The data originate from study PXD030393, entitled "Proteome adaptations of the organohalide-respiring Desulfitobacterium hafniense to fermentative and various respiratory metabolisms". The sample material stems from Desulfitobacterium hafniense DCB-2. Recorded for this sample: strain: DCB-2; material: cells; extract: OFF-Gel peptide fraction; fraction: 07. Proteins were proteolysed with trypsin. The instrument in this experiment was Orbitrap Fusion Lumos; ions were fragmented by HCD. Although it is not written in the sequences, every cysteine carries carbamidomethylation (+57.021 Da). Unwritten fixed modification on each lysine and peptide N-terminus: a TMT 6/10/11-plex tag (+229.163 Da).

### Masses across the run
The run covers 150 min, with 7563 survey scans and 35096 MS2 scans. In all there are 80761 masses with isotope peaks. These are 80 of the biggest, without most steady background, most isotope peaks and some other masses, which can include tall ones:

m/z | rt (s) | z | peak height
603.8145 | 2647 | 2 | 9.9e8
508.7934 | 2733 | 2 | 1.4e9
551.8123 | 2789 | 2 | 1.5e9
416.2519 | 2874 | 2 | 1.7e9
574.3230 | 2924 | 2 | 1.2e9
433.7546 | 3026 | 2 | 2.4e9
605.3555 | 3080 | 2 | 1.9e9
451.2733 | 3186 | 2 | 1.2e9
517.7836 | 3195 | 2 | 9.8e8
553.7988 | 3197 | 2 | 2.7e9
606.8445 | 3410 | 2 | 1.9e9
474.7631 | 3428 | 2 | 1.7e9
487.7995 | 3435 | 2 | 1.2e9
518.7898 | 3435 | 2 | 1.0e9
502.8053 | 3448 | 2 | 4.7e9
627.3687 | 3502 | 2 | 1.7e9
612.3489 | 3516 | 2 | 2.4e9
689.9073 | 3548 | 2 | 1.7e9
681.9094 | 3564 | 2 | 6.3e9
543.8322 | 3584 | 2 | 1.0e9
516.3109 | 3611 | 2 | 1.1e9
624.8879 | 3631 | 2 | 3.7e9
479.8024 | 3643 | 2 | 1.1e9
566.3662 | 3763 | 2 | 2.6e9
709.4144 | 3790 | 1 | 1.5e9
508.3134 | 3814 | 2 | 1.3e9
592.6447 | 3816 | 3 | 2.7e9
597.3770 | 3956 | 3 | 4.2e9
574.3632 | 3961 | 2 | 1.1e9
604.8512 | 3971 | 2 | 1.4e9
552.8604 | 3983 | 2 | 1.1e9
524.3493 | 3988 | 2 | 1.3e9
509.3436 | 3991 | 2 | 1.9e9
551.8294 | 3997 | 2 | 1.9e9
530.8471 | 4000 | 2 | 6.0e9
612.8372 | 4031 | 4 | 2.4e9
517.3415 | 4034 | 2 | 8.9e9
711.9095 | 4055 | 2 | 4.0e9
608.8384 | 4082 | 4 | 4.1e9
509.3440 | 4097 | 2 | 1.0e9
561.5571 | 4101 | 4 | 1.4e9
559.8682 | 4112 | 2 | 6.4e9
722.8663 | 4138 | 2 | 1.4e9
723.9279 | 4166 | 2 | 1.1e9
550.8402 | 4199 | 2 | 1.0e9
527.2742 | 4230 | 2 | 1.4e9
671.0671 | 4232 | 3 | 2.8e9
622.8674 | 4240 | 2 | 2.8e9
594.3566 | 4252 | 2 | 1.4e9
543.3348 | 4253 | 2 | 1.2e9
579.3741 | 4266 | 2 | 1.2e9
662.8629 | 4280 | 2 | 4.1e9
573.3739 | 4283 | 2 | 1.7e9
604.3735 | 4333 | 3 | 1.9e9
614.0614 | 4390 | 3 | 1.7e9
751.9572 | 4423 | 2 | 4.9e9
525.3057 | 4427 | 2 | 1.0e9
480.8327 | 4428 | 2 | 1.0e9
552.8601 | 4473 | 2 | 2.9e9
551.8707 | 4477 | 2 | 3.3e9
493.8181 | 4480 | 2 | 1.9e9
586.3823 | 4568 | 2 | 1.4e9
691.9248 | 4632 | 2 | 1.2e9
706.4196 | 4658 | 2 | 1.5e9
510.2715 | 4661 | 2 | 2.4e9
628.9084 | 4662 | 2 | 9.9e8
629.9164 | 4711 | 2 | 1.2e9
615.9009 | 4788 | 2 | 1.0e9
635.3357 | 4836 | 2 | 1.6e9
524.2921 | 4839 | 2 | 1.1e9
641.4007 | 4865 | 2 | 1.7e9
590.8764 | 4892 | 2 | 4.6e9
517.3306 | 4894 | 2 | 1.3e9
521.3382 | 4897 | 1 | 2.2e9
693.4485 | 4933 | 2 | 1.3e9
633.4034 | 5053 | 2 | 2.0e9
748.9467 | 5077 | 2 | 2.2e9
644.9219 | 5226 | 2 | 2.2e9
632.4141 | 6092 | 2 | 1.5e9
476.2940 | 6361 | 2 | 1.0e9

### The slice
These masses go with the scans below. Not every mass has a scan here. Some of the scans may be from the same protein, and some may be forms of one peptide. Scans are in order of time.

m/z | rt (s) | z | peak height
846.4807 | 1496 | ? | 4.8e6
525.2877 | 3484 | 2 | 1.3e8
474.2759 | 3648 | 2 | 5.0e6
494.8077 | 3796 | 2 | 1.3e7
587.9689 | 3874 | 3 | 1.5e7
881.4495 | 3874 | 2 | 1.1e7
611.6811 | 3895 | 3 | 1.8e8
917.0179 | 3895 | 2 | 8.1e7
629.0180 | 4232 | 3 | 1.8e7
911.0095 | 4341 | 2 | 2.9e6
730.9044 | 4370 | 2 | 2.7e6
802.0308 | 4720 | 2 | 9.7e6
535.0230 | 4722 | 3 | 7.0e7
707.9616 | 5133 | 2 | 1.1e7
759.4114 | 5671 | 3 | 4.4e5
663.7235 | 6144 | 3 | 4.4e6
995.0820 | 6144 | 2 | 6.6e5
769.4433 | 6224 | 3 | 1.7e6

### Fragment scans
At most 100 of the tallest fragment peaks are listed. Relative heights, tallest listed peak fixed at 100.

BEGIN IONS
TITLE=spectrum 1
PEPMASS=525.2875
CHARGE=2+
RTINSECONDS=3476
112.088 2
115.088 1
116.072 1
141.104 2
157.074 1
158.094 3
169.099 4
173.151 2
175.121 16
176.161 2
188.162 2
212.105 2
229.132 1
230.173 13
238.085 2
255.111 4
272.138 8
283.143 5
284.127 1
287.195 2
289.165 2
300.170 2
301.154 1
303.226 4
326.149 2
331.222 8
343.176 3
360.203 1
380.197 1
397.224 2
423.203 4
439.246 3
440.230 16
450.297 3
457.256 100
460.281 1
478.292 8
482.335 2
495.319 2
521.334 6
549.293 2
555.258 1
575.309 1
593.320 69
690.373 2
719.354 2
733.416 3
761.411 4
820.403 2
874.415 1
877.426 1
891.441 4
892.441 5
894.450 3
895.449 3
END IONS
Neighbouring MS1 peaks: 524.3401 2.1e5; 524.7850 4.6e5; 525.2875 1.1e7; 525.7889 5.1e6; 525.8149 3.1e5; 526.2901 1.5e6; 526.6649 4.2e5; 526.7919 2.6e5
Explained peaks: 175.12 is y1; 289.17 is y2; 360.20 is y3; 457.26 is y4; 229.13 is y4^2; 719.35 is y6; 331.22 is b1; 478.29 is b2; 593.32 is b3; 690.37 is b4; 761.41 is b5; 158.09 is y1-NH3; 272.14 is y2-NH3; 343.18 is y3-NH3; 439.25 is y4-H2O; 440.23 is y4-NH3; 555.26 is y5-NH3; 460.28 is b2-H2O; 575.31 is b3-H2O; 303.23 is a1; 450.30 is a2; 733.42 is a5; 141.10 is int PA-CO; 169.10 is int PA; 283.14 is int PAN; 284.13 is int DPA; 112.09 is Imm-R-NH3; 230.17 is whole tag
Rank 1: TFDPANR (99%)
Source protein: D-lactate dehydrogenase (Cytochrome) (Dhaf_4382, B8FVI5)

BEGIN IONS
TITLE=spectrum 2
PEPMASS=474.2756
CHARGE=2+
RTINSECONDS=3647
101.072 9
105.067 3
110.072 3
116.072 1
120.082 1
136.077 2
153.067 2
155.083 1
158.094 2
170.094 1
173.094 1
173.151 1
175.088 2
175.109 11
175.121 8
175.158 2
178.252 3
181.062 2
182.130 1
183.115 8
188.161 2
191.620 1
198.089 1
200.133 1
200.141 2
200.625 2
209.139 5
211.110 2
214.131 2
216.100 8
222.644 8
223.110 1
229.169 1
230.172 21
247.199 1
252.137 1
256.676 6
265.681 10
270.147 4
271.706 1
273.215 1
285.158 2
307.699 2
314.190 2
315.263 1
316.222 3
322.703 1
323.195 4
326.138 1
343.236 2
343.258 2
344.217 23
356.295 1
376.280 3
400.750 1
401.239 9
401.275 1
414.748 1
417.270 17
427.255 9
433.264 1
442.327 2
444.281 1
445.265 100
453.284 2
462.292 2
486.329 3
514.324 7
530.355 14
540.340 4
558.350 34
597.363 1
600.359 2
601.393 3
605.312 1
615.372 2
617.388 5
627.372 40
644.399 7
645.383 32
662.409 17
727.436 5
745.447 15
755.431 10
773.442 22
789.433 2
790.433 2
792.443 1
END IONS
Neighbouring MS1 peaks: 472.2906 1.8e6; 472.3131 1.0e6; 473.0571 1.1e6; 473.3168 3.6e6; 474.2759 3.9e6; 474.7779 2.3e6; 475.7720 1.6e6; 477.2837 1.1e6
Explained peaks: 175.11 is y2; 344.22 is b1; 445.27 is b2; 558.35 is b3; 645.38 is b4; 773.44 is b5; 285.16 is y3-H2O; 427.26 is b2-H2O; 540.34 is b3-H2O; 627.37 is b4-H2O; 755.43 is b5-H2O; 316.22 is a1; 417.27 is a2; 530.36 is a3; 617.39 is a4; 745.45 is a5; 198.09 is int SQ-H2O; 216.10 is int SQ; 101.07 is Imm-Q; 230.17 is whole tag
Rank 1: NTISQVG (45%)
Source protein: DoxX family protein (Dhaf_1362, B8G2A0), if the peptide is right

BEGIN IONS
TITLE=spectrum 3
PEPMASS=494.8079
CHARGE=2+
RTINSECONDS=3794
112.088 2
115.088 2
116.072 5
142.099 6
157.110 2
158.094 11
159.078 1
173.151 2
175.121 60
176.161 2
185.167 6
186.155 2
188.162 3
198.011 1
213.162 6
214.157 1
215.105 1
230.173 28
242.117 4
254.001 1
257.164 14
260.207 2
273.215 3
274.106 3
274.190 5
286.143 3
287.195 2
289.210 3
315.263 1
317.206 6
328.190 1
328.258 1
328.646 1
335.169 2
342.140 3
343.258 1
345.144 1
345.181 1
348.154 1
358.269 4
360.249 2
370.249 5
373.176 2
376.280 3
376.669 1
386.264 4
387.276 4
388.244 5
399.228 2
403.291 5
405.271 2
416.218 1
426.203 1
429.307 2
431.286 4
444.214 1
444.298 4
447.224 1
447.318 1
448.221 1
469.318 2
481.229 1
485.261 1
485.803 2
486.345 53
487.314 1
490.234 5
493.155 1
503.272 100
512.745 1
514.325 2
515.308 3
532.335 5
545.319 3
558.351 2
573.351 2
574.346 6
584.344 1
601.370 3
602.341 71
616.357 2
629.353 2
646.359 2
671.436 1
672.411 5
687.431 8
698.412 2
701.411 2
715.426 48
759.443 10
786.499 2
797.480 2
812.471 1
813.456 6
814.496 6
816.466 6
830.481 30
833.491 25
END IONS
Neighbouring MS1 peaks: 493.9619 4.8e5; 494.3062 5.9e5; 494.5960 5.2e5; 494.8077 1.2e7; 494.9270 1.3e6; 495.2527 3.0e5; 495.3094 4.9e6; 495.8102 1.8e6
Explained peaks: 175.12 is y1; 274.19 is y2; 387.28 is y3; 486.35 is y4; 601.37 is y5; 672.41 is y6; 317.21 is b1; 388.24 is b2; 503.27 is b3; 602.34 is b4; 715.43 is b5; 814.50 is b6; 157.11 is y1-H2O; 158.09 is y1-NH3; 257.16 is y2-NH3; 370.25 is y3-NH3; 469.32 is y4-NH3; 584.34 is y5-NH3; 485.26 is b3-H2O; 289.21 is a1; 360.25 is a2; 574.35 is a4; 687.43 is a5; 786.50 is a6; 485.80 is prec-H2O^2; 185.17 is int VL-CO; 213.16 is int VL; 215.11 is int DV; 286.14 is int ADV; 328.19 is int DVL; 399.23 is int ADVL; 112.09 is Imm-R-NH3; 230.17 is whole tag
Rank 1: SADVLVR (99%)
Source protein: Superfamily I DNA/RNA helicase (Dhaf_0634, B8FV53)

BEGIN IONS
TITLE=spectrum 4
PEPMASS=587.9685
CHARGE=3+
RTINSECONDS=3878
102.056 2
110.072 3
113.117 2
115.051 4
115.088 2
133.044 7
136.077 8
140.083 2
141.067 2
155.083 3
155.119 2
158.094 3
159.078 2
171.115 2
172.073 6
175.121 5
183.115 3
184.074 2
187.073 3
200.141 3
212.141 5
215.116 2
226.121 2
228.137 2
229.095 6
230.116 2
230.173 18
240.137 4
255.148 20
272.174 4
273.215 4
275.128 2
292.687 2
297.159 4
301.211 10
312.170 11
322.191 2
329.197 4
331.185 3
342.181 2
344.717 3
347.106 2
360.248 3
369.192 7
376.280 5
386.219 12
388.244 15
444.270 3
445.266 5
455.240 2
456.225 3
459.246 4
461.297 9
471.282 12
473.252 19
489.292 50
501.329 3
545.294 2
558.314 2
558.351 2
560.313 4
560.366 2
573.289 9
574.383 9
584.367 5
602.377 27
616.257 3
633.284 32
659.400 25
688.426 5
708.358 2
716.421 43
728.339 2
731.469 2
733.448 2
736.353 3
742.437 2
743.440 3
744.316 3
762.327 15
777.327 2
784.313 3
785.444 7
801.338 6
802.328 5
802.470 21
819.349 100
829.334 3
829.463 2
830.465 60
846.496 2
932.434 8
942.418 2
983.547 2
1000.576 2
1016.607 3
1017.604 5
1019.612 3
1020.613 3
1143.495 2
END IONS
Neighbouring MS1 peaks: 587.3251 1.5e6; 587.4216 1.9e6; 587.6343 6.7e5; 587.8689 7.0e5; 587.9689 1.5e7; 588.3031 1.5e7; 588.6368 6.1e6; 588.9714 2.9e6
Explained peaks: 175.12 is y1; 272.17 is y2; 329.20 is y3; 386.22 is y4; 473.25 is y5; 633.28 is y6; 762.33 is y7; 819.35 is y8; 932.43 is y9; 301.21 is b1; 388.24 is b2; 489.29 is b3; 602.38 is b4; 659.40 is b5; 716.42 is b6; 830.47 is b7; 1000.58 is b9; 158.09 is y1-NH3; 255.15 is y2-NH3; 312.17 is y3-NH3; 369.19 is y4-NH3; 455.24 is y5-H2O; 456.23 is y5-NH3; 616.26 is y6-NH3; 744.32 is y7-H2O; 801.34 is y8-H2O; 802.33 is y8-NH3; 1143.50 is y12-NH3; 471.28 is b3-H2O; 584.37 is b4-H2O; 983.55 is b9-NH3; 273.22 is a1; 360.25 is a2; 461.30 is a3; 574.38 is a4; 688.43 is a6; 802.47 is a7; 115.05 is int GG; 155.08 is int GP; 159.08 is int GE-CO; 171.12 is int LG; 172.07 is int GN; 187.07 is int GE; 200.14 is int NI-CO; 228.14 is int NI; 229.10 is int GGN; 342.18 is int LGGN; 347.11 is int GEC; 102.06 is Imm-E; 133.04 is Imm-C(cam); 230.17 is whole tag
Rank 1: ASTLGGNIGECSGGPR (99%)
Source protein: D-lactate dehydrogenase (Cytochrome) (Dhaf_4382, B8FVI5)

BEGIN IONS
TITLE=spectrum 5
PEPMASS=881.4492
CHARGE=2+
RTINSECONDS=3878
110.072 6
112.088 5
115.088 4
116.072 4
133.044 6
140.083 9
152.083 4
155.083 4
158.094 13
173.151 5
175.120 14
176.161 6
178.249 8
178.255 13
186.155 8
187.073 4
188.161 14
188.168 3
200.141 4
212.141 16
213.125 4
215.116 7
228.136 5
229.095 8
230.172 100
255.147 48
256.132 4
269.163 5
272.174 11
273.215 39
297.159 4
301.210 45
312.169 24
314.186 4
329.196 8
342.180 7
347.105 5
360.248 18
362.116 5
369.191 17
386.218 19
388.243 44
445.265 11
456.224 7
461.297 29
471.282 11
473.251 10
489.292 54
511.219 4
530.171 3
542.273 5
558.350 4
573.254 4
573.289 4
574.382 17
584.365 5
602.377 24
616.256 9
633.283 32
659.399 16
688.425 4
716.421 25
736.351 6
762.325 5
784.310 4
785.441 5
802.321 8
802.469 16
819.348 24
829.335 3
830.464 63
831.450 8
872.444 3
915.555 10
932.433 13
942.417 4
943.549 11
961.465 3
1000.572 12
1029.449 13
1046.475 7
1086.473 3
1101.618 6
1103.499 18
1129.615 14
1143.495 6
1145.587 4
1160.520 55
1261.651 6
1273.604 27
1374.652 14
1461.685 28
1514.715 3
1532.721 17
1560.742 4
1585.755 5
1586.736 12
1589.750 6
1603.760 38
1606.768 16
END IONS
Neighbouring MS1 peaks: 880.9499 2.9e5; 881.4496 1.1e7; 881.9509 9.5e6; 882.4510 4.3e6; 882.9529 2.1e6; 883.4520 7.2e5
The same neutral mass as scan 4, in a different charge state and at about the same time. The peaks in common include that scan's y2, y3, y4, y5, y6, y7, y8 and y9.
Explained peaks: 175.12 is y1; 272.17 is y2; 329.20 is y3; 386.22 is y4; 473.25 is y5; 633.28 is y6; 762.33 is y7; 819.35 is y8; 932.43 is y9; 1046.48 is y10; 1103.50 is y11; 1160.52 is y12; 1273.60 is y13; 1374.65 is y14; 1461.69 is y15; 301.21 is b1; 388.24 is b2; 489.29 is b3; 602.38 is b4; 659.40 is b5; 716.42 is b6; 830.46 is b7; 943.55 is b8; 1000.57 is b9; 1129.62 is b10; 158.09 is y1-NH3; 255.15 is y2-NH3; 312.17 is y3-NH3; 369.19 is y4-NH3; 456.22 is y5-NH3; 616.26 is y6-NH3; 802.32 is y8-NH3; 1029.45 is y10-NH3; 1086.47 is y11-NH3; 1143.50 is y12-NH3; 471.28 is b3-H2O; 584.37 is b4-H2O; 273.22 is a1; 360.25 is a2; 461.30 is a3; 574.38 is a4; 688.43 is a6; 802.47 is a7; 915.56 is a8; 1101.62 is a10; 872.44 is prec-H2O^2; 155.08 is int GP; 187.07 is int GE; 200.14 is int NI-CO; 228.14 is int NI; 229.10 is int GGN; 342.18 is int LGGN; 347.11 is int GEC; 362.12 is int CSGG; 112.09 is Imm-R-NH3; 133.04 is Imm-C(cam); 230.17 is whole tag
Rank 1: ASTLGGNIGECSGGPR (99%)
Source protein: D-lactate dehydrogenase (Cytochrome) (Dhaf_4382, B8FVI5)

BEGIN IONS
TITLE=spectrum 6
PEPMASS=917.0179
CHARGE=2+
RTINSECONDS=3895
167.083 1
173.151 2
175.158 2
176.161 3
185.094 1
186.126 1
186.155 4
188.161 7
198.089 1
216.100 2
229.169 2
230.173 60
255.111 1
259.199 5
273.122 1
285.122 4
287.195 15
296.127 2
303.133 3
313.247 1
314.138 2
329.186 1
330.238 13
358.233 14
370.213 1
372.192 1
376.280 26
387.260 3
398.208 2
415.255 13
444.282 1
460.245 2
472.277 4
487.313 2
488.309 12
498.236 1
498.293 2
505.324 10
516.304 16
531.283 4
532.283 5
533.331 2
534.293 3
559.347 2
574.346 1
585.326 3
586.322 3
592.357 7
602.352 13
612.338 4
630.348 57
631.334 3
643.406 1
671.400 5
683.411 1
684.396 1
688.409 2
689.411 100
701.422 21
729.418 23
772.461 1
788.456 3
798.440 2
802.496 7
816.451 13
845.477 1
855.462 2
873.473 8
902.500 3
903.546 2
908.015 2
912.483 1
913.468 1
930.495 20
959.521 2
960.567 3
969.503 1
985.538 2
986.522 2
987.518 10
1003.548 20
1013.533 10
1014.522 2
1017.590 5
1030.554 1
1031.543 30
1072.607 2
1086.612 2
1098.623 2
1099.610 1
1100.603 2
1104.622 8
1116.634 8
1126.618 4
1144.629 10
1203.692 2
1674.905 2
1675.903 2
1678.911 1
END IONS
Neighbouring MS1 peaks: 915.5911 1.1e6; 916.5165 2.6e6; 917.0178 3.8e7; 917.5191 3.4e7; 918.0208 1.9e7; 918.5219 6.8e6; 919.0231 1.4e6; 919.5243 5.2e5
Explained peaks: 376.28 is y1; 505.32 is y2; 592.36 is y3; 689.41 is y4; 802.50 is y5; 903.55 is y6; 960.57 is y7; 1017.59 is y8; 1104.62 is y9; 1203.69 is y10; 602.35 is y10^2; 287.20 is b1; 358.23 is b2; 415.26 is b3; 516.30 is b4; 630.35 is b5; 729.42 is b6; 816.45 is b7; 873.47 is b8; 930.50 is b9; 1031.54 is b10; 1144.63 is b11; 487.31 is y2-H2O; 574.35 is y3-H2O; 671.40 is y4-H2O; 472.28 is y7-NH3^2; 1086.61 is y9-H2O; 498.29 is b4-H2O; 612.34 is b5-H2O; 798.44 is b7-H2O; 855.46 is b8-H2O; 912.48 is b9-H2O; 913.47 is b9-NH3; 1013.53 is b10-H2O; 1014.52 is b10-NH3; 1126.62 is b11-H2O; 259.20 is a1; 330.24 is a2; 387.26 is a3; 488.31 is a4; 701.42 is a6; 788.46 is a7; 845.48 is a8; 902.50 is a9; 1003.55 is a10; 1116.63 is a11; 908.02 is prec-H2O^2; 167.08 is int PS-H2O; 185.09 is int PS; 198.09 is int TN-H2O; 216.10 is int TN; 255.11 is int GTN-H2O; 273.12 is int GTN; 296.13 is int PSE-H2O; 303.13 is int SGGT; 314.14 is int PSE; 329.19 is int GGTI; 372.19 is int GTNV; 230.17 is whole tag
Rank 1: GAGTNVSGGTIPSEK (99%)
Source protein: D-lactate dehydrogenase (Cytochrome) (Dhaf_4382, B8FVI5)

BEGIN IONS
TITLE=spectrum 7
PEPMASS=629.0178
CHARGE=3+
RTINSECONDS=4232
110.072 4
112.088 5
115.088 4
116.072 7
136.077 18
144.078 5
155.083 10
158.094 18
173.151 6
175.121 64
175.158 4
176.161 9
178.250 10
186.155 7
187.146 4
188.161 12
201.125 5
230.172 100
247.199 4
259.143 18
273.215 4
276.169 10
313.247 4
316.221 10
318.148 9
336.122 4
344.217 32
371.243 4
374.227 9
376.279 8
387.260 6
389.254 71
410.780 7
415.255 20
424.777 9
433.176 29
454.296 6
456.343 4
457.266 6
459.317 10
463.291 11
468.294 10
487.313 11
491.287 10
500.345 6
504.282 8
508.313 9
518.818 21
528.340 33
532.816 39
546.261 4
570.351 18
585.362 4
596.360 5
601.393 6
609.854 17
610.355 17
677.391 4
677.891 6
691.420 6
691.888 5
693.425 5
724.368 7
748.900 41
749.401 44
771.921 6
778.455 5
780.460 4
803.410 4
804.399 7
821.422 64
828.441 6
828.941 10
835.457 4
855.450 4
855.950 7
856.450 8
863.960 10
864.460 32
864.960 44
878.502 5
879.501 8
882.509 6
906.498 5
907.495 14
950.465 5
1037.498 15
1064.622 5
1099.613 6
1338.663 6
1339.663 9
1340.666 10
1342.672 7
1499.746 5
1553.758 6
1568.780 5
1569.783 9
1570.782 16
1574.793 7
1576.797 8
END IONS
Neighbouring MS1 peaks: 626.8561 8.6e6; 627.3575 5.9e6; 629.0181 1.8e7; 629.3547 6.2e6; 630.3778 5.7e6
Explained peaks: 175.12 is y1; 276.17 is y2; 389.25 is y3; 504.28 is y4; 724.37 is y6; 821.42 is y7; 950.47 is y8; 1037.50 is y9; 344.22 is b1; 491.29 is b2; 424.78 is b3^2; 468.29 is b4^2; 1064.62 is b5; 532.82 is b5^2; 609.85 is b7^2; 748.90 is b9^2; 158.09 is y1-NH3; 259.14 is y2-NH3; 371.24 is y3-H2O; 803.41 is y7-H2O; 804.40 is y7-NH3; 316.22 is a1; 463.29 is a2; 318.15 is int PGY; 336.12 is int GYD; 433.18 is int PGYD; 546.26 is int PGYDL; 112.09 is Imm-R-NH3; 136.08 is Imm-Y; 230.17 is whole tag; 610.36 is b7^2 M+1; 749.40 is b9^2 M+1
Rank 1: NFKSEPGYDLTR (99%)
Source protein: D-lactate dehydrogenase (Cytochrome) (Dhaf_4382, B8FVI5)

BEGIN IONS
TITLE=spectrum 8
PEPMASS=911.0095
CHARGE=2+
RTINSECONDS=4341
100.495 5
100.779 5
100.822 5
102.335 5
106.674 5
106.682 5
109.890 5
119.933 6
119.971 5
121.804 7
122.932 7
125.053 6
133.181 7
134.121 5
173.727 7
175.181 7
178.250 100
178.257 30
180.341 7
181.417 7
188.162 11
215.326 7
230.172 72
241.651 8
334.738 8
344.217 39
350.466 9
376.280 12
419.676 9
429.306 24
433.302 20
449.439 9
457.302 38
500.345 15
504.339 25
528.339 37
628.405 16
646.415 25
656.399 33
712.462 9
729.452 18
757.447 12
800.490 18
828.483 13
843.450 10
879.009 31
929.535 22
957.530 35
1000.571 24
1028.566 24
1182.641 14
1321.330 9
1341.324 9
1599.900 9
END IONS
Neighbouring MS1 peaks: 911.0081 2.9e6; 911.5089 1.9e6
Explained peaks: 376.28 is y1; 433.30 is y2; 504.34 is y3; 646.42 is y5; 344.22 is b2; 457.30 is b3; 528.34 is b4; 656.40 is b5; 757.45 is b6; 828.48 is b7; 957.53 is b8; 1028.57 is b9; 1182.64 is b11-CH4SO; 429.31 is a3; 500.35 is a4; 628.41 is a5; 729.45 is a6; 800.49 is a7; 929.54 is a8; 1000.57 is a9; 879.01 is prec-CH4SO^2; 230.17 is whole tag
Rank 1: GGLAQTAEAM(ox)AAAGK (99%)
Source protein: DoxX family protein (Dhaf_1362, B8G2A0)

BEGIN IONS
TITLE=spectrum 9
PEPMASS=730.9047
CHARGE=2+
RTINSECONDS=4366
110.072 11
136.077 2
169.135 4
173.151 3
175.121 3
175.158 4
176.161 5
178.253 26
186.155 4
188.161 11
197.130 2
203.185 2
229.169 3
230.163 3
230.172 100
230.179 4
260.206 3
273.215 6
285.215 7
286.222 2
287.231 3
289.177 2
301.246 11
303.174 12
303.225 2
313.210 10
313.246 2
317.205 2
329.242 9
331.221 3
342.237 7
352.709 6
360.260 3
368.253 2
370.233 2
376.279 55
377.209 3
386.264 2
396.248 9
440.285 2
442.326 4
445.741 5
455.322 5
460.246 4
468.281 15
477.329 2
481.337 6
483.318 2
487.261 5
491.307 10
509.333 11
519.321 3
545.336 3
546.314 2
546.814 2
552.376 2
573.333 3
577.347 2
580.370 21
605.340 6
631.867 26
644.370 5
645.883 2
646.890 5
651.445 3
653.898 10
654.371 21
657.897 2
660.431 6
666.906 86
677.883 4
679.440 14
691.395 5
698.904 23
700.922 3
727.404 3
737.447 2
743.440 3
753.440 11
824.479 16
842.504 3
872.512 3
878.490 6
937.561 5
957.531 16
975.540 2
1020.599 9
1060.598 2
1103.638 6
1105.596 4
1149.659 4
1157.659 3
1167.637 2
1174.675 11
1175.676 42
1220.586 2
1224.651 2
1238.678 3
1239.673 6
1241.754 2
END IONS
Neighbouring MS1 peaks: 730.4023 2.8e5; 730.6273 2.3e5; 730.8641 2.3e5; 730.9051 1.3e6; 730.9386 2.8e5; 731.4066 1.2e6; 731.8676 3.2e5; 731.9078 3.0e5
Explained peaks: 376.28 is y1; 491.31 is y2; 654.37 is y3; 753.44 is y4; 824.48 is y5; 937.56 is y6; 377.21 is b1; 1020.60 is y7-CH4SO; 460.25 is b2-CH4SO; 573.33 is b3-CH4SO; 644.37 is b4-CH4SO; 743.44 is b5-CH4SO; 698.90 is prec-CH4SO^2; 136.08 is Imm-Y; 230.17 is whole tag
Rank 1: M(ox)M(ox)LAVYDK (90%)
Source protein: a variant or close relative of D-lactate dehydrogenase (Cytochrome) (Dhaf_4382, B8FVI5)

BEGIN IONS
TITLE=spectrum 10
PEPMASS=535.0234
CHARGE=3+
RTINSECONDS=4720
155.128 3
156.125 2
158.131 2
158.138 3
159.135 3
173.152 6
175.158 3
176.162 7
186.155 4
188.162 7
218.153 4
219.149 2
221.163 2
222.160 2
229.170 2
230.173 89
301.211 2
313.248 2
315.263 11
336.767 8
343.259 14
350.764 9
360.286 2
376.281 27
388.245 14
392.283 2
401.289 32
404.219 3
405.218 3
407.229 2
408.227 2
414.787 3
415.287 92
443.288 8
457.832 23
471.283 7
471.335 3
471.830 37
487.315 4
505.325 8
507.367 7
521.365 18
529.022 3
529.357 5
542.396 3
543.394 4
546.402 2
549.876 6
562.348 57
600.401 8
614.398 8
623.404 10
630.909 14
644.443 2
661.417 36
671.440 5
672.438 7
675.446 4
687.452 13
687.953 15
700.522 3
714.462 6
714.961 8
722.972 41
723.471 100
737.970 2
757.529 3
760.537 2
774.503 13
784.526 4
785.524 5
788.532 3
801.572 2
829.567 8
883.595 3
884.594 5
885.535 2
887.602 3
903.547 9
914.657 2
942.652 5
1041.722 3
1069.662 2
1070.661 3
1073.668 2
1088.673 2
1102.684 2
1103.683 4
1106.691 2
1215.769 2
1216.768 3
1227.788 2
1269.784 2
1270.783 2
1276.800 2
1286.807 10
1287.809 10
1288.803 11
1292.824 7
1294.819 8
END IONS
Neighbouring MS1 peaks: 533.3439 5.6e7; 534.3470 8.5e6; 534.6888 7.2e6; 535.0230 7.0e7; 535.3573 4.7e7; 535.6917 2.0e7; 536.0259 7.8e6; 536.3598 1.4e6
Explained peaks: 376.28 is y1; 505.33 is y2; 562.35 is y3; 661.42 is y4; 774.50 is y5; 903.55 is y6; 630.91 is y7^2; 343.26 is b1; 700.52 is b2; 350.76 is b2^2; 829.57 is b3; 415.29 is b3^2; 942.65 is b4; 471.83 is b4^2; 1041.72 is b5; 521.37 is b5^2; 549.88 is b6^2; 1227.79 is b7; 614.40 is b7^2; 487.32 is y2-H2O; 885.54 is y6-H2O; 315.26 is a1; 801.57 is a3; 914.66 is a4; 529.02 is prec-H2O^3; 600.40 is int KEI; 230.17 is whole tag; 529.36 is prec-H2O^3 M+1
Rank 1: LKEIVGEK (99%)
Source protein: D-lactate dehydrogenase (Cytochrome) (Dhaf_4382, B8FVI5)

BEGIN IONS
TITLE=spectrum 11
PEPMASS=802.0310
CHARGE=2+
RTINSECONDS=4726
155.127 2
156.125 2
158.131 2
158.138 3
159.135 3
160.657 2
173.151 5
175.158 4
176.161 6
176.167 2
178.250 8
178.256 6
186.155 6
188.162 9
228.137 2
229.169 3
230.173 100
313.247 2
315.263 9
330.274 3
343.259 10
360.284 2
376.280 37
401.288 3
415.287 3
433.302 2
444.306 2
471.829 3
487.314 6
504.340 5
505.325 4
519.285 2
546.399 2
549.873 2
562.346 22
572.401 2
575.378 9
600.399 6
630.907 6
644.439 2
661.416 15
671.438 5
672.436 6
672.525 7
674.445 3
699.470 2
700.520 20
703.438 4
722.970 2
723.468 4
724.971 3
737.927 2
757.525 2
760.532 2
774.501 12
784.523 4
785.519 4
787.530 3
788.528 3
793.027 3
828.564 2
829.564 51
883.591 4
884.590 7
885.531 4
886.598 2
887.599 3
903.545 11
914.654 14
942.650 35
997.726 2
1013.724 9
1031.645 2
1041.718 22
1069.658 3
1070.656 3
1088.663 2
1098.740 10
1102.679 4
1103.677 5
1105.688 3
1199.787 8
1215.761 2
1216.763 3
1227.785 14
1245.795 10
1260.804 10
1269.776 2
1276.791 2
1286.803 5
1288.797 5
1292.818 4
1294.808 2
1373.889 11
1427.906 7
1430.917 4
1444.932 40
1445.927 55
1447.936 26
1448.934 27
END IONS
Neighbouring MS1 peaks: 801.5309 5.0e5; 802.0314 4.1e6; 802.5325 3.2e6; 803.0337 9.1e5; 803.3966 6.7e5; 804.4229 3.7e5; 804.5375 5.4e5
Same neutral mass as scan 10, in a different charge state and at about the same time. The peaks in common include scan 10's b7, y1, y2, y3, y4, y5, y6 and y7^2.
Explained peaks: 376.28 is y1; 505.33 is y2; 562.35 is y3; 661.42 is y4; 774.50 is y5; 903.55 is y6; 1260.80 is y7; 630.91 is y7^2; 343.26 is b1; 700.52 is b2; 829.56 is b3; 942.65 is b4; 471.83 is b4^2; 1041.72 is b5; 1098.74 is b6; 549.87 is b6^2; 1227.79 is b7; 487.31 is y2-H2O; 885.53 is y6-H2O; 315.26 is a1; 672.53 is a2; 914.65 is a4; 1013.72 is a5; 1199.79 is a7; 793.03 is prec-H2O^2; 600.40 is int KEI; 699.47 is int KEIV; 230.17 is whole tag
Rank 1: LKEIVGEK (99%)
Source protein: D-lactate dehydrogenase (Cytochrome) (Dhaf_4382, B8FVI5)

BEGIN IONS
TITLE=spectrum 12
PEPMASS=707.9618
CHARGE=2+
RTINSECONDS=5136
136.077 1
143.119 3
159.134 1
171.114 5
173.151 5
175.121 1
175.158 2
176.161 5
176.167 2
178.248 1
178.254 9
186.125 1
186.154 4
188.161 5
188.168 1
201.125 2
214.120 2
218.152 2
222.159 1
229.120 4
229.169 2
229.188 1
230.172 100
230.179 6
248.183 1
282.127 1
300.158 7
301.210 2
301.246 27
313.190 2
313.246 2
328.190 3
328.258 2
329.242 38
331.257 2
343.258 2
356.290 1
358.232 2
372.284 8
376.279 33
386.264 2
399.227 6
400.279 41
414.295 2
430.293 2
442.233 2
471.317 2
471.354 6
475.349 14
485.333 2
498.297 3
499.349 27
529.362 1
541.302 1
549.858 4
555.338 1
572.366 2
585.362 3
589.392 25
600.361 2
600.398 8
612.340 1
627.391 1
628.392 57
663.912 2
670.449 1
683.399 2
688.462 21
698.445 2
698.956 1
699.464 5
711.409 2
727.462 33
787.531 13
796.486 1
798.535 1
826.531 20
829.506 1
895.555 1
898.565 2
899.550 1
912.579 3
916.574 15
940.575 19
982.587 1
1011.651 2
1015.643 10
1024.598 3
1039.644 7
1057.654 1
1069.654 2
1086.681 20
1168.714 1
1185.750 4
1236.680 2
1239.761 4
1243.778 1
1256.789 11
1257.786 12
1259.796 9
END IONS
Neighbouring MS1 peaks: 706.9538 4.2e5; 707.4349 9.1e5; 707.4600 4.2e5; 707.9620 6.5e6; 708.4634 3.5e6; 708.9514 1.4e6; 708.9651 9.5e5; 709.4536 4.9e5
Explained peaks: 376.28 is y1; 475.35 is y2; 589.39 is y3; 688.46 is y4; 787.53 is y5; 916.57 is y6; 1015.64 is y7; 1086.68 is y8; 329.24 is b1; 400.28 is b2; 499.35 is b3; 628.39 is b4; 727.46 is b5; 826.53 is b6; 940.58 is b7; 1039.64 is b8; 572.37 is y3-NH3; 670.45 is y4-H2O; 898.57 is y6-H2O; 899.55 is y6-NH3; 1069.65 is y8-NH3; 301.25 is a1; 372.28 is a2; 471.35 is a3; 600.40 is a4; 699.46 is a5; 798.54 is a6; 912.58 is a7; 1011.65 is a8; 698.96 is prec-H2O^2; 143.12 is int AV-CO; 171.11 is int AV; 186.13 is int VN-CO; 201.13 is int VE-CO; 214.12 is int VN; 229.12 is int VE; 300.16 is int AVE; 313.19 is int VVN; 328.19 is int VEV; 399.23 is int AVEV; 442.23 is int EVVN; 230.17 is whole tag
Rank 1: VAVEVVNVK (99%)
Source protein: Superfamily I DNA/RNA helicase (Dhaf_0634, B8FV53)

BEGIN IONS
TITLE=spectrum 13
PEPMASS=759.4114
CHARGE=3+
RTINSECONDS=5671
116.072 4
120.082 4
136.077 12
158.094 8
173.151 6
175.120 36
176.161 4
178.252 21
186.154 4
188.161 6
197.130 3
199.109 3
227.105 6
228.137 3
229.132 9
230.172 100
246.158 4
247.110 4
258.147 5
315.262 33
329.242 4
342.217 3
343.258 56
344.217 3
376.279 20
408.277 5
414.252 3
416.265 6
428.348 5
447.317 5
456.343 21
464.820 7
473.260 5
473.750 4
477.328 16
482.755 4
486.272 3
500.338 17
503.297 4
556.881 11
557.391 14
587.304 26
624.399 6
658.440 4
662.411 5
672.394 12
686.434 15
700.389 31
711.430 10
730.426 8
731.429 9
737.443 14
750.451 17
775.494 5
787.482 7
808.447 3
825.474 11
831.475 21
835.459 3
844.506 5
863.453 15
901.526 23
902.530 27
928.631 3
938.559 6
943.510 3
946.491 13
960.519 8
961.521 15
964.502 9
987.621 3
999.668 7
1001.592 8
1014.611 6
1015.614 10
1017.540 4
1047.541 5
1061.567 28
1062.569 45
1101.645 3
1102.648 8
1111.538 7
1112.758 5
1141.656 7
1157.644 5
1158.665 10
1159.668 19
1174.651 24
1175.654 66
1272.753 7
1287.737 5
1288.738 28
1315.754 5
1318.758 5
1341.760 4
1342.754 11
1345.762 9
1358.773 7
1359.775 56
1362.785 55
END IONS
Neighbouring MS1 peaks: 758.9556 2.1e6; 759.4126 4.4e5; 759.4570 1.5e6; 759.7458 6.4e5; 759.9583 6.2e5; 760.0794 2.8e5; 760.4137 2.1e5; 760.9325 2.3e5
Explained peaks: 376.28 is y1; 477.33 is y2; 624.40 is y3; 711.43 is y4; 825.47 is y5; 938.56 is y6; 344.22 is b1; 473.26 is b2; 587.30 is b3; 700.39 is b4; 863.45 is b5; 964.50 is b6; 1111.54 is b7; 808.45 is y5-NH3; 946.49 is b6-H2O; 1047.54 is b7-CH4SO; 672.39 is a4; 835.46 is a5; 120.08 is Imm-F; 136.08 is Imm-Y; 230.17 is whole tag
Rank 1: NENIYTM(ox)VQLNSFTK (99%)
Source protein: Superfamily I DNA/RNA helicase (Dhaf_0634, B8FV53)

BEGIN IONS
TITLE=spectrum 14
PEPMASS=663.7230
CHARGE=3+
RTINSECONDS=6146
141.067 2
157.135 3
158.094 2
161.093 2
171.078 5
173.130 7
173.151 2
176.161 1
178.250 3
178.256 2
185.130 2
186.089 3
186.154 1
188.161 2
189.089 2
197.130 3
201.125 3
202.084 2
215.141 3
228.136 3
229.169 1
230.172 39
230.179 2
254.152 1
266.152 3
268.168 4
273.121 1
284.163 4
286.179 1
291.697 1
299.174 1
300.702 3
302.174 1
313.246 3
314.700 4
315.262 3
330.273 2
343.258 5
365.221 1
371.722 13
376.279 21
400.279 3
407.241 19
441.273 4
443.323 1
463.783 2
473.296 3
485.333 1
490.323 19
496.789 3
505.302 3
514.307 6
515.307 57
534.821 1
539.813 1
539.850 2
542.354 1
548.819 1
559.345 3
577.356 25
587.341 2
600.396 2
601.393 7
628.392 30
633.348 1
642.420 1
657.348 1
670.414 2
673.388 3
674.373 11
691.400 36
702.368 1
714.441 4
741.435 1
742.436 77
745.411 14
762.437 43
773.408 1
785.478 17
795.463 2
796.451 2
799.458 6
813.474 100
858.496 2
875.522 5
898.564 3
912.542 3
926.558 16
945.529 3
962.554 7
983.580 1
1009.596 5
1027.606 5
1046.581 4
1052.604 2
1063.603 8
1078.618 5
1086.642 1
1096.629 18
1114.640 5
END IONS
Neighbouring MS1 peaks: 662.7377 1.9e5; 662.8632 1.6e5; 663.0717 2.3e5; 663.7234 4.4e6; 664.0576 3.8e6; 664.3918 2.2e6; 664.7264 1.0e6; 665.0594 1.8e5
Explained peaks: 376.28 is y1; 490.32 is y2; 577.36 is y3; 691.40 is y4; 762.44 is y5; 875.52 is y6; 962.55 is y7; 1063.60 is y8; 343.26 is b1; 400.28 is b2; 515.31 is b3; 628.39 is b4; 742.44 is b5; 813.47 is b6; 926.56 is b7; 1027.61 is b8; 1114.64 is b9; 473.30 is y2-NH3; 559.35 is y3-H2O; 673.39 is y4-H2O; 674.37 is y4-NH3; 745.41 is y5-NH3; 858.50 is y6-NH3; 945.53 is y7-NH3; 1046.58 is y8-NH3; 795.46 is b6-H2O; 796.45 is b6-NH3; 1009.60 is b8-H2O; 1096.63 is b9-H2O; 315.26 is a1; 600.40 is a4; 714.44 is a5; 785.48 is a6; 898.56 is a7; 1086.64 is a9; 157.14 is int AI-CO; 158.09 is int NA-CO; 161.09 is int TS-CO; 171.08 is int TS-H2O; 173.13 is int SI-CO; 185.13 is int AI; 186.09 is int NA; 189.09 is int TS; 197.13 is int IT-H2O; 201.13 is int SI; 202.08 is int NS; 215.14 is int IT; 228.14 is int IN; 268.17 is int AIT-H2O; 273.12 is int ANS; 284.16 is int ITS-H2O; 286.18 is int AIT; 299.17 is int INA; 302.17 is int ITS; 230.17 is whole tag
Rank 1: LGDINAITSIANSNK (99%)
Source protein: Superfamily I DNA/RNA helicase (Dhaf_0634, B8FV53)

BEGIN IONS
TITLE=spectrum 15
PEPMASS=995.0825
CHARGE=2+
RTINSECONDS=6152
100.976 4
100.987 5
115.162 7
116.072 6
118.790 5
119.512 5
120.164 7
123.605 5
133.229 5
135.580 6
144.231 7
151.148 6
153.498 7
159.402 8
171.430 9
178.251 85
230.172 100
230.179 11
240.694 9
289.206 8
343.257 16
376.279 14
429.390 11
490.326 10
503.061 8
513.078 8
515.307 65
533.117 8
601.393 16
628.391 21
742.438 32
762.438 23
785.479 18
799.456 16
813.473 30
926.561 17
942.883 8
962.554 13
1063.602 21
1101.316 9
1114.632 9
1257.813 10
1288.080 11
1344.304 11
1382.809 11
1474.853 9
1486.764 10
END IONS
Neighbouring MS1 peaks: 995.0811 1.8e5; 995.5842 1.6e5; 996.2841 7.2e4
Same neutral mass as scan 14, at another charge and at about the same time. Recurring here: scan 14's b6, b7, b9, y1, y2, y5, y7 and y8.
Explained peaks: 376.28 is y1; 490.33 is y2; 762.44 is y5; 962.55 is y7; 1063.60 is y8; 1474.85 is y12; 343.26 is b1; 515.31 is b3; 628.39 is b4; 742.44 is b5; 813.47 is b6; 926.56 is b7; 1114.63 is b9; 785.48 is a6; 230.17 is whole tag
Rank 1: LGDINAITSIANSNK (99%)
Source protein: Superfamily I DNA/RNA helicase (Dhaf_0634, B8FV53)

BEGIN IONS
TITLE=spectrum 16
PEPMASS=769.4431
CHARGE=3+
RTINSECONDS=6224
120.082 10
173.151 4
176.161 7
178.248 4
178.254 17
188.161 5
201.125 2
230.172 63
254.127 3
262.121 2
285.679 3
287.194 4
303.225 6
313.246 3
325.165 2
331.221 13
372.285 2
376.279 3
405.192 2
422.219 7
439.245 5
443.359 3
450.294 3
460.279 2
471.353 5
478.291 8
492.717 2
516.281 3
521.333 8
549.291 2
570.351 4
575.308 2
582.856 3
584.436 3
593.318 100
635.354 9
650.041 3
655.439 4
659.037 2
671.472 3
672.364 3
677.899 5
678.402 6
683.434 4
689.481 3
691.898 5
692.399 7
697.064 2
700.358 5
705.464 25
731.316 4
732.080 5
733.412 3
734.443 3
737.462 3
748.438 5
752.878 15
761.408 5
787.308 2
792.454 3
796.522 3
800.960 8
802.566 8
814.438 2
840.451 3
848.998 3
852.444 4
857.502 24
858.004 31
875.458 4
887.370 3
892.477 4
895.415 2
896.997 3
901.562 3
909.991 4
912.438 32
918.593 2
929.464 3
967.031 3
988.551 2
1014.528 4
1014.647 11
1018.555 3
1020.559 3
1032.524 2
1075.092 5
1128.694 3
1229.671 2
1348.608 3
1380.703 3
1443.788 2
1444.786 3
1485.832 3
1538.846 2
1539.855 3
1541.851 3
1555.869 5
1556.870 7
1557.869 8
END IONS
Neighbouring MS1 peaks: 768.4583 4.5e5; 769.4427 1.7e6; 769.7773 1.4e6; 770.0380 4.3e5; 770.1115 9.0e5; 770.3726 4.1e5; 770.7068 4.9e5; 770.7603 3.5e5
Against scan 1, this peptide measures about 1256.75 Da heavier. Shared peaks include that scan's b1, b2, b3 and b5. Moved by the same mass, divided by the ion's charge: that scan's y4^2 to 857.50 (y13^2 here).
Explained peaks: 802.57 is y5; 1014.65 is y7; 1128.69 is y8; 857.50 is y13^2; 988.55 is y15^2; 331.22 is b1; 478.29 is b2; 593.32 is b3; 761.41 is b5; 875.46 is b6; 516.28 is b7^2; 752.88 is b11^2; 201.13 is y2-H2O; 460.28 is b2-H2O; 575.31 is b3-H2O; 672.36 is b4-H2O; 1014.53 is b7-NH3; 303.23 is a1; 450.29 is a2; 733.41 is a5; 439.25 is int PANR; 570.35 is int PDK; 584.44 is int KII; 671.47 is int KIIS; 683.43 is int PDKI; 700.36 is int PANRFN; 796.52 is int PDKII; 120.08 is Imm-F; 230.17 is whole tag; 858.00 is y13^2 M+1
Rank 1: TFDPANRFNPDKIISI (98%)
Source protein: D-lactate dehydrogenase (Cytochrome) (Dhaf_4382, B8FVI5)

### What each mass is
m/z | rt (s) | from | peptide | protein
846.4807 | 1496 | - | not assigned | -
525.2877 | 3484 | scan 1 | TFDPANR | D-lactate dehydrogenase (Cytochrome) (B8FVI5)
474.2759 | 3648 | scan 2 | NTISQVG (only a guess) | DoxX family protein (B8G2A0), if the peptide is right
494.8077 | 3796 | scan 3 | SADVLVR | Superfamily I DNA/RNA helicase (B8FV53)
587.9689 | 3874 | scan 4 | ASTLGGNIGECSGGPR | D-lactate dehydrogenase (Cytochrome) (B8FVI5)
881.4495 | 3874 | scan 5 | ASTLGGNIGECSGGPR | D-lactate dehydrogenase (Cytochrome) (B8FVI5)
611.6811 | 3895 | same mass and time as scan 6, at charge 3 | GAGTNVSGGTIPSEK | D-lactate dehydrogenase (Cytochrome) (B8FVI5)
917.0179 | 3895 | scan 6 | GAGTNVSGGTIPSEK | D-lactate dehydrogenase (Cytochrome) (B8FVI5)
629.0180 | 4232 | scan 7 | NFKSEPGYDLTR | D-lactate dehydrogenase (Cytochrome) (B8FVI5)
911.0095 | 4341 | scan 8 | GGLAQTAEAM(ox)AAAGK | DoxX family protein (B8G2A0)
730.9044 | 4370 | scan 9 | M(ox)M(ox)LAVYDK | a variant or close relative of D-lactate dehydrogenase (Cytochrome) (B8FVI5)
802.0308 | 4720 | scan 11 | LKEIVGEK | D-lactate dehydrogenase (Cytochrome) (B8FVI5)
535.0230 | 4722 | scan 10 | LKEIVGEK | D-lactate dehydrogenase (Cytochrome) (B8FVI5)
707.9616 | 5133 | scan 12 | VAVEVVNVK | Superfamily I DNA/RNA helicase (B8FV53)
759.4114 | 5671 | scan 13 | NENIYTM(ox)VQLNSFTK | Superfamily I DNA/RNA helicase (B8FV53)
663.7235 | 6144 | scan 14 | LGDINAITSIANSNK | Superfamily I DNA/RNA helicase (B8FV53)
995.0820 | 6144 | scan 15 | LGDINAITSIANSNK | Superfamily I DNA/RNA helicase (B8FV53)
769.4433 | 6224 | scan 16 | TFDPANRFNPDKIISI | D-lactate dehydrogenase (Cytochrome) (B8FVI5)

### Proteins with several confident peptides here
- Scans 1, 4, 5, 6, 7, 9, 10, 11 and 16: 7 peptides of D-lactate dehydrogenase (Cytochrome) (Dhaf_4382, B8FVI5) or of its close relatives.
- Scans 3, 12, 13, 14 and 15: 4 peptides of Superfamily I DNA/RNA helicase (Dhaf_0634, B8FV53). These scans cover residues 97-111, 1050-1058, 1161-1167 and 1290-1304 of its 1584 residues.